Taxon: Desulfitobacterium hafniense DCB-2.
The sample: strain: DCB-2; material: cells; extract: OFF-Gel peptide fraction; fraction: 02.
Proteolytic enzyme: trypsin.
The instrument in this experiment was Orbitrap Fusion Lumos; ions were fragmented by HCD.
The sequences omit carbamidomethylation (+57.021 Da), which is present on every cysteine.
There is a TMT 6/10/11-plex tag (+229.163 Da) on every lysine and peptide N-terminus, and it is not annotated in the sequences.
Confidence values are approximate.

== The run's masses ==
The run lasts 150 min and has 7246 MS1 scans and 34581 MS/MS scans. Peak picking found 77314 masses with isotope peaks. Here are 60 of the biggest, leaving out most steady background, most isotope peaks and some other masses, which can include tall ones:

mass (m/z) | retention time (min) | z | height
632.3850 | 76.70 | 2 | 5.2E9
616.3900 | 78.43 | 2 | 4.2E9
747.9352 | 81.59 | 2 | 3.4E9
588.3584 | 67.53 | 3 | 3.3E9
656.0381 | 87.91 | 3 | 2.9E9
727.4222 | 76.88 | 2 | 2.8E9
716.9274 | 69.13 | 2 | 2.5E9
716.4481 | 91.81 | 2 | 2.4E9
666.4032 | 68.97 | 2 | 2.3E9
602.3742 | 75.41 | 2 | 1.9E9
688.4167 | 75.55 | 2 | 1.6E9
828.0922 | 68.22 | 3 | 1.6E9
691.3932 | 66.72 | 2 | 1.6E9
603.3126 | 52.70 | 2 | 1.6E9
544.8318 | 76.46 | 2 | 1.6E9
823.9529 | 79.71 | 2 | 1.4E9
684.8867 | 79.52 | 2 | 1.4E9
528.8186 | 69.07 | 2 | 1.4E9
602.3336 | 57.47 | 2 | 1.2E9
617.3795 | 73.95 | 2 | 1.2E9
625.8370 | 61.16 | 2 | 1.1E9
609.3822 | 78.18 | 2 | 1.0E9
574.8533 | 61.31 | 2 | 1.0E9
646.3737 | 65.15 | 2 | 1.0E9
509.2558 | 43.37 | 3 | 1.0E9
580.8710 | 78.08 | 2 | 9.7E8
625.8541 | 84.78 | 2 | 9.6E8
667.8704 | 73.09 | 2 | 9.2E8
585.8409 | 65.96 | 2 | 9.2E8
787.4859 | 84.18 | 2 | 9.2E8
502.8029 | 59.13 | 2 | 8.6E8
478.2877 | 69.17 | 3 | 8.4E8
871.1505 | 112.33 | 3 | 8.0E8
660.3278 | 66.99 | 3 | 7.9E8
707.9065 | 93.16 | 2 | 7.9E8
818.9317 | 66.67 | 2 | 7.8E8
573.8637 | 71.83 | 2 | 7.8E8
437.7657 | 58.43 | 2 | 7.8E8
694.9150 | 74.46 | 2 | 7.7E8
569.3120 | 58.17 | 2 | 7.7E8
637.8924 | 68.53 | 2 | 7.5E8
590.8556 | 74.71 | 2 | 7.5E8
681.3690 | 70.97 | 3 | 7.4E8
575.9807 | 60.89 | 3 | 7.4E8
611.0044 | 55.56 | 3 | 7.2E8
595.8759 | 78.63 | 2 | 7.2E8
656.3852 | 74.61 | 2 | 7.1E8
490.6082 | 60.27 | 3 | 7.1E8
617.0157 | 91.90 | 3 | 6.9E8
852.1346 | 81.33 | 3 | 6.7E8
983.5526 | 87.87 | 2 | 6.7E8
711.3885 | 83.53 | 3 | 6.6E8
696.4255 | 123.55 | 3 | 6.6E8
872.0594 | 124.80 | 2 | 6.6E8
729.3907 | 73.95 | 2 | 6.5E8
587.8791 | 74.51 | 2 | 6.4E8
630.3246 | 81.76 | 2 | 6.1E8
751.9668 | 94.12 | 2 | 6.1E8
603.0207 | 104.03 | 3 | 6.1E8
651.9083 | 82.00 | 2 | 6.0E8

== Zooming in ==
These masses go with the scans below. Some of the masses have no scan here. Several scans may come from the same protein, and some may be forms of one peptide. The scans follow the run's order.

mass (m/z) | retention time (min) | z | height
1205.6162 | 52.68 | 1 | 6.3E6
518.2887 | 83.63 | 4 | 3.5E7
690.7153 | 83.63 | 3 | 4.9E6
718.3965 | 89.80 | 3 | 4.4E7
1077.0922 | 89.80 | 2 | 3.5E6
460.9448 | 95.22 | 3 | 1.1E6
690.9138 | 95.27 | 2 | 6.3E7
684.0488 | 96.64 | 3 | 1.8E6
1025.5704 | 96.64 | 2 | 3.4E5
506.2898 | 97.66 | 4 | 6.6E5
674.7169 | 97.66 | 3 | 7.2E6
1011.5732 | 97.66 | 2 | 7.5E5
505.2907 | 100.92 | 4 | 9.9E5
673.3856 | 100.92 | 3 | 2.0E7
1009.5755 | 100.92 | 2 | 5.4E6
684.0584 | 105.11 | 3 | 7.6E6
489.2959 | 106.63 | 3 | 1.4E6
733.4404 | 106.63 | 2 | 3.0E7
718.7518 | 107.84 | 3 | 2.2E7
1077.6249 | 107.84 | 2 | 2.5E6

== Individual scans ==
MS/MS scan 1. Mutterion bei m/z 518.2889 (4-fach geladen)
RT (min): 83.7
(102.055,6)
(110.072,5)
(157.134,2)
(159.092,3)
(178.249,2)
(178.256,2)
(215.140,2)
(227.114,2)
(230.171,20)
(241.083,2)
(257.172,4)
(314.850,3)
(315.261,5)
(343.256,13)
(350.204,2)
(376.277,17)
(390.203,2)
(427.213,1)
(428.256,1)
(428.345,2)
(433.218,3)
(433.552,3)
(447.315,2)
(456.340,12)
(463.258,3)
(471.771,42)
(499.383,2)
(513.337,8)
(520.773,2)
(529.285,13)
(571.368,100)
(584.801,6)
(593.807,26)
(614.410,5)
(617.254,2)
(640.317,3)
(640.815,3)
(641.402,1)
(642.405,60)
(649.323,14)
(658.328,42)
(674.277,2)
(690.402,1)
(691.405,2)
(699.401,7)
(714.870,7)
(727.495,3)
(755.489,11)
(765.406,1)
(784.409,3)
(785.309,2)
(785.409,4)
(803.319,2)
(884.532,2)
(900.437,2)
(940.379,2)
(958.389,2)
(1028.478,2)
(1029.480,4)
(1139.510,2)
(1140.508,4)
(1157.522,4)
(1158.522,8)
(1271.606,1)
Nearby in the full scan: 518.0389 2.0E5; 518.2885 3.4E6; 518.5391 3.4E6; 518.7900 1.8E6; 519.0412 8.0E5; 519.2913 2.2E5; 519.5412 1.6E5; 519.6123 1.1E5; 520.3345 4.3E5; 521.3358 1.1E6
Peak identities:
- 376.277: y1+ +K
- 513.337: y2+ +H
- 257.172: y2++
- 699.401: y4+ +GE
- 350.204: y4++
- 428.256: y5++ +R
- 471.771: y6++ +S
- 314.850: y6+++
- 529.285: y7++ +D
- 593.807: y8++ +E
- 658.328: y9++ +E
- 343.256: b1+ +L
- 456.340: b2+ +L
- 571.368: b3+ +D
- 642.405: b4+ +A
- 755.489: b5+ +L
- 884.532: b6+ +E
- 463.258: y6-NH3++
- 520.773: y7-NH3++
- 584.801: y8-H2O++
- 649.323: y9-H2O++
- 315.261: a1+
- 428.345: a2+
- 614.410: a4+
- 727.495: a5+
- 102.055: E immonium
- 110.072: H immonium
- 230.171: cleaved tag
Peptide call: LLDALEEDSRGEHK, 99%
Source protein: Adenylosuccinate synthetase (purA, B8G0I5)

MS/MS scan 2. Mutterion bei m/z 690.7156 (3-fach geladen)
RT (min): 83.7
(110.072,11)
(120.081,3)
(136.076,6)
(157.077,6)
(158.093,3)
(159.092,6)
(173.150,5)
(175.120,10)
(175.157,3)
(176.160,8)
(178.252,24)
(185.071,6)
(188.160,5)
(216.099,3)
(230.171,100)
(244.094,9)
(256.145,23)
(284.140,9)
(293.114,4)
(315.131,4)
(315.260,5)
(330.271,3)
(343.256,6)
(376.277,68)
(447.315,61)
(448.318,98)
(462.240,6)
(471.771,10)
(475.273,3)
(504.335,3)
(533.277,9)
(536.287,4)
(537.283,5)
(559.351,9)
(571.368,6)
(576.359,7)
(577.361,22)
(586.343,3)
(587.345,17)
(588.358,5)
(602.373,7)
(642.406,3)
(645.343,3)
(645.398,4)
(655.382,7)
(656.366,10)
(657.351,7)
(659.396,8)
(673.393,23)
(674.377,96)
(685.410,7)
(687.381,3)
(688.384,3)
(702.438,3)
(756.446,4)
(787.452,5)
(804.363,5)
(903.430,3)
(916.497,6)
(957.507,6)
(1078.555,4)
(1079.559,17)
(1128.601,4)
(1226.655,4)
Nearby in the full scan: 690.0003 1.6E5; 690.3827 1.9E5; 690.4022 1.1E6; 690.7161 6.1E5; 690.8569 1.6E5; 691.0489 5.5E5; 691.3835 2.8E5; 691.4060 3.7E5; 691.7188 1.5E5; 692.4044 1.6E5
Same neutral mass as scan 1, in a different charge state and at about the same time. Shared peaks include that scan's b1+, b3+, b4+, y1+ and y6++.
Peak identities:
- 376.277: y1+ +K
- 471.771: y6++
- 343.256: b1+ +L
- 571.368: b3+ +LD
- 642.406: b4+ +A
- 1128.601: b8+
- 315.260: a1+
- 110.072: H immonium
- 230.171: cleaved tag
Peptide call: LLDALEEDSRGEHK, 90%
Source protein: Adenylosuccinate synthetase (purA, B8G0I5)

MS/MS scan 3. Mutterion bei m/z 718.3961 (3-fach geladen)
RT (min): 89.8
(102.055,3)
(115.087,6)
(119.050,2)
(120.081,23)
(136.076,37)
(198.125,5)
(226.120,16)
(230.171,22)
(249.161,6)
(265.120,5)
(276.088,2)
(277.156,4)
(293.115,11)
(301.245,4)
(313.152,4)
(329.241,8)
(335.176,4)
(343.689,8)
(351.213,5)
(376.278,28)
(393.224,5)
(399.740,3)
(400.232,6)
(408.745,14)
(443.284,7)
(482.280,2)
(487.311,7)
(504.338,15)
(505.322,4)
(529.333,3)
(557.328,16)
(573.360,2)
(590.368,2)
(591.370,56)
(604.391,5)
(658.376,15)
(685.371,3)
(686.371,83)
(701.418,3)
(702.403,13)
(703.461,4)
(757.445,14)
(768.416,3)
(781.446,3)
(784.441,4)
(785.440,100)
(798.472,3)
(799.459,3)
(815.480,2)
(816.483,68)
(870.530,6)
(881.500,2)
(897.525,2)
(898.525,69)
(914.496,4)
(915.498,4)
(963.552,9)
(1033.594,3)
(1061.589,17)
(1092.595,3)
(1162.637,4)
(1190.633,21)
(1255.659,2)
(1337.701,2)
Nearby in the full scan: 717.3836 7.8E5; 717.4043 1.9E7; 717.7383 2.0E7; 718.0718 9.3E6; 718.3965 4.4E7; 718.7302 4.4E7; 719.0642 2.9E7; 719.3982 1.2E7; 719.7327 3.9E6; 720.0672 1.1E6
Peak identities:
- 376.278: y1+ +K
- 504.338: y2+ +Q
- 591.370: y3+ +S
- 816.483: y5+ +PQ
- 408.745: y5++
- 963.552: y6+ +F
- 482.280: y6++
- 1092.595: y7+ +E
- 1255.659: y8+ +Y
- 329.241: b1+ +V
- 443.284: b2+ +N
- 557.328: b3+ +N
- 686.371: b4+ +E
- 785.440: b5+ +V
- 898.525: b6+ +I
- 1061.589: b7+ +Y
- 1190.633: b8+ +E
- 1337.701: b9+ +F
- 487.311: y2-NH3+
- 573.360: y3-H2O+
- 701.418: y4-H2O+
- 702.403: y4-NH3+
- 351.213: y4-H2O++
- 798.472: y5-H2O+
- 799.459: y5-NH3+
- 399.740: y5-H2O++
- 400.232: y5-NH3++
- 768.416: b5-NH3+
- 881.500: b6-NH3+
- 301.245: a1+
- 529.333: a3+
- 658.376: a4+
- 757.445: a5+
- 870.530: a6+
- 1033.594: a7+
- 1162.637: a8+
- 198.125: PQ-CO internal
- 226.120: PQ internal
- 249.161: IY-CO internal
- 265.120: YE-CO internal
- 277.156: IY internal
- 293.115: YE internal
- 313.152: PQS internal
- 102.055: E immonium
- 120.081: F immonium
- 136.076: Y immonium
- 230.171: cleaved tag
Peptide call: VNNEVIYEFPQSQK, 99%
Source protein: Adenylosuccinate synthetase (purA, B8G0I5)

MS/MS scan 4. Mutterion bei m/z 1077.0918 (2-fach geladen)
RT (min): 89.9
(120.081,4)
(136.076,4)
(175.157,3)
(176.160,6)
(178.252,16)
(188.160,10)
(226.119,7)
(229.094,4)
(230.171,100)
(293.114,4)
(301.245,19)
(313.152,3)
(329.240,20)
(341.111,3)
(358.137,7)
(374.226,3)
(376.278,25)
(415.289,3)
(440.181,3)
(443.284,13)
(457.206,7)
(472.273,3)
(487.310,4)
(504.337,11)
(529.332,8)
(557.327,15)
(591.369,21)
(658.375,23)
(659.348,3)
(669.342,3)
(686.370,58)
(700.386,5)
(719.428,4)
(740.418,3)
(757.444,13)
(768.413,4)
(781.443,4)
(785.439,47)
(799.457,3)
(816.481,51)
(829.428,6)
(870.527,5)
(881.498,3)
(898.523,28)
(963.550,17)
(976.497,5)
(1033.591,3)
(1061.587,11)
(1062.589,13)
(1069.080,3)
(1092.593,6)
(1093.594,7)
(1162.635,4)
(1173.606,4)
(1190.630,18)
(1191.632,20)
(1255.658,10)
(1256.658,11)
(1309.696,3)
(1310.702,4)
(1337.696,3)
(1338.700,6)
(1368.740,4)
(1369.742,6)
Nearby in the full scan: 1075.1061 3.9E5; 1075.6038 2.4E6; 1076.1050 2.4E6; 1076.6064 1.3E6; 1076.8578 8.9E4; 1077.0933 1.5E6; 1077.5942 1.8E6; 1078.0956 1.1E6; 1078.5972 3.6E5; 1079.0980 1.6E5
The same neutral mass as scan 3, at another charge and at about the same time. Shared peaks include that scan's b9+, y1+, y2+, y3+, y5+, y6+, y7+ and y8+.
Peak identities:
- 376.278: y1+ +K
- 504.337: y2+ +Q
- 591.369: y3+ +S
- 719.428: y4+ +Q
- 816.481: y5+ +P
- 963.550: y6+ +F
- 1092.593: y7+ +E
- 1255.658: y8+ +Y
- 1368.740: y9+ +I
- 329.240: b1+ +V
- 443.284: b2+ +N
- 557.327: b3+ +N
- 686.370: b4+ +E
- 785.439: b5+ +V
- 898.523: b6+ +I
- 1061.587: b7+ +Y
- 1190.630: b8+ +E
- 1337.696: b9+ +F
- 487.310: y2-NH3+
- 799.457: y5-NH3+
- 669.342: b4-NH3+
- 768.413: b5-NH3+
- 881.498: b6-NH3+
- 1173.606: b8-NH3+
- 301.245: a1+
- 415.289: a2+
- 529.332: a3+
- 658.375: a4+
- 757.444: a5+
- 870.527: a6+
- 1033.591: a7+
- 1162.635: a8+
- 1309.696: a9+
- 226.119: PQ internal
- 229.094: NN internal
- 293.114: YE internal
- 313.152: PQS internal
- 358.137: NNE internal
- 440.181: YEF internal
- 457.206: NNEV internal
- 120.081: F immonium
- 136.076: Y immonium
- 230.171: cleaved tag
- 1062.589: b7+ isotope
- 1093.594: y7+ isotope
- 1191.632: b8+ isotope
- 1256.658: y8+ isotope
- 1310.702: a9+ isotope
Peptide call: VNNEVIYEFPQSQK, 99%
Source protein: Adenylosuccinate synthetase (purA, B8G0I5)

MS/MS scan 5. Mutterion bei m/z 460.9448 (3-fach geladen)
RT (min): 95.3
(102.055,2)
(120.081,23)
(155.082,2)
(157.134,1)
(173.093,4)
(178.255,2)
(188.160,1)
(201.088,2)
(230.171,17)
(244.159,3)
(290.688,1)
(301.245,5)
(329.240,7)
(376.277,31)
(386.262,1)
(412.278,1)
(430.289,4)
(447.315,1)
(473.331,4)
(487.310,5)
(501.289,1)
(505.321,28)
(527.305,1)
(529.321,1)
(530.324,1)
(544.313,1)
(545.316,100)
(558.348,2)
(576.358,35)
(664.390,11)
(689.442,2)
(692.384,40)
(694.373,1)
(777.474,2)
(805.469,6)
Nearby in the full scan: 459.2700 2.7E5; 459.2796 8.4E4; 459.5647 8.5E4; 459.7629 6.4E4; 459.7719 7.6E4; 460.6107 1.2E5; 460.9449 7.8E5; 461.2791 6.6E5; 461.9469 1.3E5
Peak identities:
- 376.277: y1+ +K
- 505.321: y2+ +E
- 576.358: y3+ +A
- 689.442: y4+ +L
- 329.240: b1+ +V
- 430.289: b2+ +T
- 545.316: b3+ +D
- 692.384: b4+ +F
- 805.469: b5+ +L
- 487.310: y2-H2O+
- 244.159: y2-H2O++
- 558.348: y3-H2O+
- 412.278: b2-H2O+
- 527.305: b3-H2O+
- 301.245: a1+
- 664.390: a4+
- 777.474: a5+
- 173.093: AE-CO internal
- 201.088: AE internal
- 102.055: E immonium
- 120.081: F immonium
- 230.171: cleaved tag
Peptide call: VTDFLAEK, 99%
Source protein: Adenylosuccinate synthetase (purA, B8G0I5)

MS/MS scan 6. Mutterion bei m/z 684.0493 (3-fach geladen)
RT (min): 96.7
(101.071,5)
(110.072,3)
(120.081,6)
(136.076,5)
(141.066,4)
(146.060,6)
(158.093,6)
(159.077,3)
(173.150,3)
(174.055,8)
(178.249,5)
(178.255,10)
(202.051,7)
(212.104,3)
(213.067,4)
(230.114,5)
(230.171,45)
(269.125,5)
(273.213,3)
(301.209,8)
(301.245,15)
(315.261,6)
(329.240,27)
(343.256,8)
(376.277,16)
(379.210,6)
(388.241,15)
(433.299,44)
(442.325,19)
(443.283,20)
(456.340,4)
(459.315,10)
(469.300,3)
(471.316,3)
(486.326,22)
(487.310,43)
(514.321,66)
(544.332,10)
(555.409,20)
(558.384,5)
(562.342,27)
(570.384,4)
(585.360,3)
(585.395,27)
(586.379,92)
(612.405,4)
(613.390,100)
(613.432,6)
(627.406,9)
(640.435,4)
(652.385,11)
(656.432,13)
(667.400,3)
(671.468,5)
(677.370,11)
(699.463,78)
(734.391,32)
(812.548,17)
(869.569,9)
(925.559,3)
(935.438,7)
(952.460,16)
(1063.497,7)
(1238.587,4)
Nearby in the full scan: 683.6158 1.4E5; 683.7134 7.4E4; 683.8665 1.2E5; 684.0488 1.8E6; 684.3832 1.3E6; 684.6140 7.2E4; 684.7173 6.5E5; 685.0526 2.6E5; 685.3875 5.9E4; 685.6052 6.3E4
Peak identities:
- 376.277: y1+ +K
- 433.299: y2+ +G
- 562.342: y3+ +E
- 677.370: y4+ +D
- 734.391: y5+ +G
- 952.460: y6+ +W[Dioxidation]
- 1238.587: y9+ +GTQ
- 301.209: b1+ +A
- 388.241: b2+ +S
- 487.310: b3+ +V
- 586.379: b4+ +V
- 699.463: b5+ +L
- 812.548: b6+ +I
- 869.569: b7+ +G
- 544.332: y3-H2O+
- 935.438: y6-NH3+
- 1063.497: y7-NH3+
- 469.300: b3-H2O+
- 273.213: a1+
- 459.315: a3+
- 558.384: a4+
- 671.468: a5+
- 141.066: GT-H2O internal
- 159.077: GT internal
- 212.104: TQ-H2O internal
- 230.114: TQ internal
- 101.071: Q immonium
- 230.171: cleaved tag
Peptide call: ASVVLIGTQW[Dioxidation]GDEGK, 90%
Source protein: Adenylosuccinate synthetase (purA, B8G0I5)

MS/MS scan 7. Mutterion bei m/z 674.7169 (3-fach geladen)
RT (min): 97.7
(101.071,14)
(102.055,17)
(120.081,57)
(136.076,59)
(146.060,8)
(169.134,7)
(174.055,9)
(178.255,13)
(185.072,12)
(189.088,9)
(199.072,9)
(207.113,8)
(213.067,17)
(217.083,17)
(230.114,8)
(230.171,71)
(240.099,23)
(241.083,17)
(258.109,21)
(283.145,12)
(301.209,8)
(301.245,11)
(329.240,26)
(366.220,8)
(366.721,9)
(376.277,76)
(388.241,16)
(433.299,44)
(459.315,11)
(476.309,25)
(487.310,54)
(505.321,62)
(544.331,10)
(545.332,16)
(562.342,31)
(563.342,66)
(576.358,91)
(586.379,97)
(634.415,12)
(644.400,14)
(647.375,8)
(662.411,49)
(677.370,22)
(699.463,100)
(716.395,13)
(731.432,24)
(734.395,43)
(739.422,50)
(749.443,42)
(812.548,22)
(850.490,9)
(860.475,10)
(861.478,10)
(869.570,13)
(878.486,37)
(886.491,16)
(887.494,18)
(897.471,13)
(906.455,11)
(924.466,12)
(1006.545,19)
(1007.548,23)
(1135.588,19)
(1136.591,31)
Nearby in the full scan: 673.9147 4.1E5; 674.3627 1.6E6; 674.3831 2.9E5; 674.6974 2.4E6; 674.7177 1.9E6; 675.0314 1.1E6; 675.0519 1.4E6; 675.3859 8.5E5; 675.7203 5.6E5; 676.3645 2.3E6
Compared with scan 6, the neutral mass is about 28.00 Da lighter. Recurring here: scan 6's b5+, b6+, b7+, y1+, y2+, y3+, y4+ and y5+. Shifted by that mass: scan 6's y6+ to 924.466.
Peak identities:
- 376.277: y1+ +K
- 433.299: y2+ +G
- 562.342: y3+ +E
- 677.370: y4+ +D
- 734.395: y5+ +G
- 924.466: y6+ +W[Trp->Kynurenin]
- 861.478: y14++
- 301.209: b1+ +A
- 388.241: b2+ +S
- 487.310: b3+ +V
- 586.379: b4+ +V
- 699.463: b5+ +L
- 812.548: b6+ +I
- 869.570: b7+ +G
- 544.331: y3-H2O+
- 906.455: y6-H2O+
- 459.315: a3+
- 101.071: Q immonium
- 102.055: E immonium
- 230.171: cleaved tag
Peptide call: ASVVLIGTQW[Trp->Kynurenin]GDEGK, 90%
Source protein: Adenylosuccinate synthetase (purA, B8G0I5)

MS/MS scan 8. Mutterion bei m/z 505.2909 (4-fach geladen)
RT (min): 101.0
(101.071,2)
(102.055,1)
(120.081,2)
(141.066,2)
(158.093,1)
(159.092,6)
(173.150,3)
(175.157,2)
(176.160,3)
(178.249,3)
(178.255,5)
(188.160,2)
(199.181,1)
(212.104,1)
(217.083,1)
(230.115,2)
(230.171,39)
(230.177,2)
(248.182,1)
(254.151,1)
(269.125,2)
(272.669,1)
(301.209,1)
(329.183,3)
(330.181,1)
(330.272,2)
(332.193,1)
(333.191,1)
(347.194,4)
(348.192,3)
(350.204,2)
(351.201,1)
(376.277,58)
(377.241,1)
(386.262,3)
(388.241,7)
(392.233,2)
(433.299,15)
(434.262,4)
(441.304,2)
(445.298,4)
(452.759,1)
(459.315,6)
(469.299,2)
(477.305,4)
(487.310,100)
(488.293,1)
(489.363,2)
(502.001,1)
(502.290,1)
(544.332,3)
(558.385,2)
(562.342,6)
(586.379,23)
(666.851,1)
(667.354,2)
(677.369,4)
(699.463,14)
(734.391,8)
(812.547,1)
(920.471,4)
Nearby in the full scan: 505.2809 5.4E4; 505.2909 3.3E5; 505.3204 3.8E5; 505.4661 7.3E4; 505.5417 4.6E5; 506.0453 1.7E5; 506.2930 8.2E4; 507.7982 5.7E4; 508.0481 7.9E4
Against scan 7, the neutral mass is about 3.99 Da lighter. Shared peaks include that scan's b4+, b5+, b6+, y1+, y2+, y3+, y4+ and y5+. Moved by the same mass: scan 7's y6+ to 920.471.
Peak identities:
- 376.277: y1+ +K
- 433.299: y2+ +G
- 562.342: y3+ +E
- 677.369: y4+ +D
- 734.391: y5+ +G
- 920.471: y6+ +W
- 301.209: b1+ +A
- 388.241: b2+ +S
- 487.310: b3+ +V
- 586.379: b4+ +V
- 699.463: b5+ +L
- 812.547: b6+ +I
- 544.332: y3-H2O+
- 272.669: y3-H2O++
- 330.181: y4-H2O++
- 469.299: b3-H2O+
- 459.315: a3+
- 558.385: a4+
- 212.104: TQ-H2O internal
- 230.115: TQ internal
- 101.071: Q immonium
- 102.055: E immonium
- 159.092: W immonium
- 230.171: cleaved tag
Peptide call: ASVVLIGTQWGDEGK, 99%
Source protein: Adenylosuccinate synthetase (purA, B8G0I5)

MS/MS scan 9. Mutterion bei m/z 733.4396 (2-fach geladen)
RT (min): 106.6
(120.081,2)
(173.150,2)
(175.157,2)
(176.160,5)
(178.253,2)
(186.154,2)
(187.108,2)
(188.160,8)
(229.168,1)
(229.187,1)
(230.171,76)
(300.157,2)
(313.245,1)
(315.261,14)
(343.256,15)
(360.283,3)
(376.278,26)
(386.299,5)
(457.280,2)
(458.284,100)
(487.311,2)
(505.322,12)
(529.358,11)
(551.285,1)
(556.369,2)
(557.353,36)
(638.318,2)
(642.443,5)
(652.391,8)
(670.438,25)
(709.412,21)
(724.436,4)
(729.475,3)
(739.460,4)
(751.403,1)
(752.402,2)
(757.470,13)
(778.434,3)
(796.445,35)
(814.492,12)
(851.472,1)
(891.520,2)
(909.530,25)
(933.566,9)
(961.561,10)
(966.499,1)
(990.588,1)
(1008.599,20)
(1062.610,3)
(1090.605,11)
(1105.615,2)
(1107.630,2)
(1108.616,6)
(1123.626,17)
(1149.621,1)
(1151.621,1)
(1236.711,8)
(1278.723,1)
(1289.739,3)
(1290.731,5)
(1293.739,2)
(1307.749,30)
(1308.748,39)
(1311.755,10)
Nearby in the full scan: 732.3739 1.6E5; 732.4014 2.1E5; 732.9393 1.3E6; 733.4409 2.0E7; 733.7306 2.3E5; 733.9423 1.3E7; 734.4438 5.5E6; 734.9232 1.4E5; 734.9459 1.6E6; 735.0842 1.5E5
Peak identities:
- 376.278: y1+ +K
- 505.322: y2+ +E
- 652.391: y3+ +F
- 709.412: y4+ +G
- 796.445: y5+ +S
- 909.530: y6+ +L
- 1008.599: y7+ +V
- 1123.626: y8+ +D
- 343.256: b1+ +L
- 458.284: b2+ +D
- 557.353: b3+ +V
- 670.438: b4+ +L
- 757.470: b5+ +S
- 814.492: b6+ +G
- 961.561: b7+ +F
- 1090.605: b8+ +E
- 487.311: y2-H2O+
- 778.434: y5-H2O+
- 891.520: y6-H2O+
- 990.588: y7-H2O+
- 1105.615: y8-H2O+
- 739.460: b5-H2O+
- 315.261: a1+
- 529.358: a3+
- 642.443: a4+
- 729.475: a5+
- 933.566: a7+
- 1062.610: a8+
- 724.436: precursor-H2O++
- 120.081: F immonium
- 230.171: cleaved tag
Peptide call: LDVLSGFEK, 99%
Source protein: Adenylosuccinate synthetase (purA, B8G0I5)

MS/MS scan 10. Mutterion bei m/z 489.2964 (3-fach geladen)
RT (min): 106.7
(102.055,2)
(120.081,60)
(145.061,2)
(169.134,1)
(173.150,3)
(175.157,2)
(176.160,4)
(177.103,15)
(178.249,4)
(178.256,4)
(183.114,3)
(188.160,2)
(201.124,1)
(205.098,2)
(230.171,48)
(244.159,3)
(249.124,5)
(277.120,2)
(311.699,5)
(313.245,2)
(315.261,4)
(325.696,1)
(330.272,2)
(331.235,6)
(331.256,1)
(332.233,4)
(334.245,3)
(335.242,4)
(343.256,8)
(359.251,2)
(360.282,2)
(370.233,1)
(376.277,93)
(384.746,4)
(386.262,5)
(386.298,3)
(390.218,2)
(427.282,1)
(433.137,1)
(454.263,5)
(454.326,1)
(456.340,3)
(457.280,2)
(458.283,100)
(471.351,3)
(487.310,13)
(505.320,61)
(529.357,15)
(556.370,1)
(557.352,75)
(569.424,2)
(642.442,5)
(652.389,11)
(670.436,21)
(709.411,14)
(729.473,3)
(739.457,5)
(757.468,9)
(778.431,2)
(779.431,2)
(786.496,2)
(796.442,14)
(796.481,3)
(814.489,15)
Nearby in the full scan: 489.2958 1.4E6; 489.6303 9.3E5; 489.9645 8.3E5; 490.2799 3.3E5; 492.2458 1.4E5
Same neutral mass as scan 9, in a different charge state and at about the same time. The peaks in common include that scan's b4+, b5+, b6+, y1+, y2+, y3+, y4+ and y5+.
Peak identities:
- 376.277: y1+ +K
- 505.320: y2+ +E
- 652.389: y3+ +F
- 709.411: y4+ +G
- 796.442: y5+ +S
- 343.256: b1+ +L
- 458.283: b2+ +D
- 557.352: b3+ +V
- 670.436: b4+ +L
- 757.468: b5+ +S
- 814.489: b6+ +G
- 359.251: y1-NH3+
- 487.310: y2-H2O+
- 244.159: y2-H2O++
- 778.431: y5-H2O+
- 739.457: b5-H2O+
- 796.481: b6-H2O+
- 315.261: a1+
- 529.357: a3+
- 642.442: a4+
- 729.473: a5+
- 786.496: a6+
- 145.061: SG internal
- 177.103: GF-CO internal
- 183.114: LS-H2O internal
- 201.124: LS internal
- 205.098: GF internal
- 249.124: FE-CO internal
- 277.120: FE internal
- 102.055: E immonium
- 120.081: F immonium
- 230.171: cleaved tag
- 779.431: y5-H2O+ isotope
Peptide call: LDVLSGFEK, 99%
Source protein: Adenylosuccinate synthetase (purA, B8G0I5)

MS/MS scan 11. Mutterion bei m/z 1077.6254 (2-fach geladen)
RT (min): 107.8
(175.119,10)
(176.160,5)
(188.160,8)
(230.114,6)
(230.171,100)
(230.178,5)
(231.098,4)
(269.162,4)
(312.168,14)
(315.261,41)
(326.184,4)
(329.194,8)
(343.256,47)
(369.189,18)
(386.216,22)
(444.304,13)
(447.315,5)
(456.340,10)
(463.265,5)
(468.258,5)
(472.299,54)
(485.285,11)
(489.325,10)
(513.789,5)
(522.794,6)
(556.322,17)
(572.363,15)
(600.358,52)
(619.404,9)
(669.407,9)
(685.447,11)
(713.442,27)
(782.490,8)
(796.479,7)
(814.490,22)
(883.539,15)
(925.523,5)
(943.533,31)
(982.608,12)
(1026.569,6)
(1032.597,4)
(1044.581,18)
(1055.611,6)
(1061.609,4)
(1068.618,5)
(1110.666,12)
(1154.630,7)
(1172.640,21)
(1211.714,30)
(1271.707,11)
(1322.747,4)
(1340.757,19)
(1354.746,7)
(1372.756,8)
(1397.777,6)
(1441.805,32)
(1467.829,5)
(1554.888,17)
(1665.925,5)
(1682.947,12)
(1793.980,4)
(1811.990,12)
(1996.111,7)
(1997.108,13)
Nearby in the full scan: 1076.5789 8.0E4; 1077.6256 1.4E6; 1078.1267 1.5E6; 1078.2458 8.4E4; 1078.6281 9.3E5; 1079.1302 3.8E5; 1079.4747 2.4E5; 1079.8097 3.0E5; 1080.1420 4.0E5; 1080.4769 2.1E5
Peak identities:
- 175.119: y1+ +R
- 329.194: y3+ +PG
- 386.216: y4+ +G
- 485.285: y5+ +V
- 556.322: y6+ +A
- 669.407: y7+ +I
- 782.490: y8+ +L
- 883.539: y9+ +T
- 982.608: y10+ +V
- 1110.666: y11+ +Q
- 1211.714: y12+ +T
- 1340.757: y13+ +E
- 1441.805: y14+ +T
- 1554.888: y15+ +L
- 1682.947: y16+ +Q
- 1811.990: y17+ +E
- 343.256: b1+ +I
- 472.299: b2+ +E
- 600.358: b3+ +Q
- 713.442: b4+ +L
- 814.490: b5+ +T
- 943.533: b6+ +E
- 1044.581: b7+ +T
- 1172.640: b8+ +Q
- 1271.707: b9+ +V
- 1372.756: b10+ +T
- 312.168: y3-NH3+
- 369.189: y4-NH3+
- 468.258: y5-NH3+
- 1322.747: y13-H2O+
- 1665.925: y16-NH3+
- 1793.980: y17-H2O+
- 796.479: b5-H2O+
- 925.523: b6-H2O+
- 1026.569: b7-H2O+
- 1154.630: b8-H2O+
- 1354.746: b10-H2O+
- 1467.829: b11-H2O+
- 315.261: a1+
- 444.304: a2+
- 572.363: a3+
- 685.447: a4+
- 1068.618: precursor-H2O++
- 230.114: TQ internal
- 231.098: TE internal
- 230.171: cleaved tag
Peptide call: IEQLTETQVTLIAVGPGR, 99%
Source protein: Adenylosuccinate synthetase (purA, B8G0I5)

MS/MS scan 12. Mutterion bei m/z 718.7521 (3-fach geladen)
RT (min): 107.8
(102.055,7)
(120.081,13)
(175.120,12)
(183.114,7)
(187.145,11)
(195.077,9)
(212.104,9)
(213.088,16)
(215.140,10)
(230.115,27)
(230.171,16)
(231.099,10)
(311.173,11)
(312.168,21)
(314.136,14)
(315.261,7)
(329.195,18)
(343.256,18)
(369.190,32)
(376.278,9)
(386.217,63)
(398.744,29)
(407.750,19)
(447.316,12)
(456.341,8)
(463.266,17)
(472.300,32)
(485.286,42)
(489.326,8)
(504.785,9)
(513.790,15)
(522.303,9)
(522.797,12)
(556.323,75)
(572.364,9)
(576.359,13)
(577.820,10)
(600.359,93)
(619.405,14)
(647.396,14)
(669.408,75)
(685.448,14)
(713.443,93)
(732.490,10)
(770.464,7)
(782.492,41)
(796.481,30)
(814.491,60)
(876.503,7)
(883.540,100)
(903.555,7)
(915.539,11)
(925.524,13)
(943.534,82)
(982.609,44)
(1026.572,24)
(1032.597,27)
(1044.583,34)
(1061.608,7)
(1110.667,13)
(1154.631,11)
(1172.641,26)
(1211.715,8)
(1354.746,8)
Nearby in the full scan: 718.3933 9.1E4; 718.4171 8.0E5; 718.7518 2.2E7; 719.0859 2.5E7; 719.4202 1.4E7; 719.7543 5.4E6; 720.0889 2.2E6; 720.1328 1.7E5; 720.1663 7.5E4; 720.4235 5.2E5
The same neutral mass as scan 11, at another charge and at about the same time. The peaks in common include that scan's y5+, y6+, y7+, y8+, y9+, y10+, y11+ and y12+.
Peak identities:
- 175.120: y1+ +R
- 329.195: y3+ +PG
- 386.217: y4+ +G
- 485.286: y5+ +V
- 556.323: y6+ +A
- 669.408: y7+ +I
- 782.492: y8+ +L
- 883.540: y9+ +T
- 982.609: y10+ +V
- 1110.667: y11+ +Q
- 1211.715: y12+ +T
- 343.256: b1+ +I
- 472.300: b2+ +E
- 600.359: b3+ +Q
- 713.443: b4+ +L
- 814.491: b5+ +T
- 943.534: b6+ +E
- 1044.583: b7+ +T
- 1172.641: b8+ +Q
- 312.168: y3-NH3+
- 369.190: y4-NH3+
- 796.481: b5-H2O+
- 925.524: b6-H2O+
- 1026.572: b7-H2O+
- 1154.631: b8-H2O+
- 1354.746: b10-H2O+
- 315.261: a1+
- 572.364: a3+
- 685.448: a4+
- 915.539: a6+
- 187.145: LT-CO internal
- 212.104: GPG internal
- 213.088: TE-H2O internal
- 215.140: LT internal
- 230.115: TQ internal
- 231.099: TE internal
- 311.173: VGPG internal
- 102.055: E immonium
- 230.171: cleaved tag
Peptide call: IEQLTETQVTLIAVGPGR, 99%
Source protein: Adenylosuccinate synthetase (purA, B8G0I5)

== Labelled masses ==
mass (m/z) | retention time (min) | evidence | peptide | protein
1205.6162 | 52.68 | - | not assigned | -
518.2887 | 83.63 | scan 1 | LLDALEEDSRGEHK | purA
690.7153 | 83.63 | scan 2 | LLDALEEDSRGEHK | purA
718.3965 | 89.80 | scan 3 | VNNEVIYEFPQSQK | purA
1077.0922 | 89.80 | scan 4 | VNNEVIYEFPQSQK | purA
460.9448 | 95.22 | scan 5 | VTDFLAEK | purA
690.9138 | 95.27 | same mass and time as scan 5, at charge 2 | VTDFLAEK | purA
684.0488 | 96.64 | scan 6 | ASVVLIGTQW[Dioxidation]GDEGK | purA
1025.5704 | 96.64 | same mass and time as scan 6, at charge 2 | ASVVLIGTQW[Dioxidation]GDEGK | purA
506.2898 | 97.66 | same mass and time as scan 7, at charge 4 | ASVVLIGTQW[Trp->Kynurenin]GDEGK | purA
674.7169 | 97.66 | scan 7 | ASVVLIGTQW[Trp->Kynurenin]GDEGK | purA
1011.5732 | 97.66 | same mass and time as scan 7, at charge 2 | ASVVLIGTQW[Trp->Kynurenin]GDEGK | purA
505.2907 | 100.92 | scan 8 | ASVVLIGTQWGDEGK | purA
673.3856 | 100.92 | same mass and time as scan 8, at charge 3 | ASVVLIGTQWGDEGK | purA
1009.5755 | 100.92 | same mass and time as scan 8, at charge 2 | ASVVLIGTQWGDEGK | purA
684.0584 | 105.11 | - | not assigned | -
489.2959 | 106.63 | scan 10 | LDVLSGFEK | purA
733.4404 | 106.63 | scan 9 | LDVLSGFEK | purA
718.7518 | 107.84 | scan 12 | IEQLTETQVTLIAVGPGR | purA
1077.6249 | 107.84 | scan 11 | IEQLTETQVTLIAVGPGR | purA

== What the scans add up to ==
- Scans 1, 2, 3, 4, 5, 6, 7, 8, 9, 10, 11 and 12: 6 peptides of Adenylosuccinate synthetase (purA, B8G0I5). These scans cover residues 2-16, 19-26, 111-124, 331-339, 348-361 and 400-417 of its 427 residues.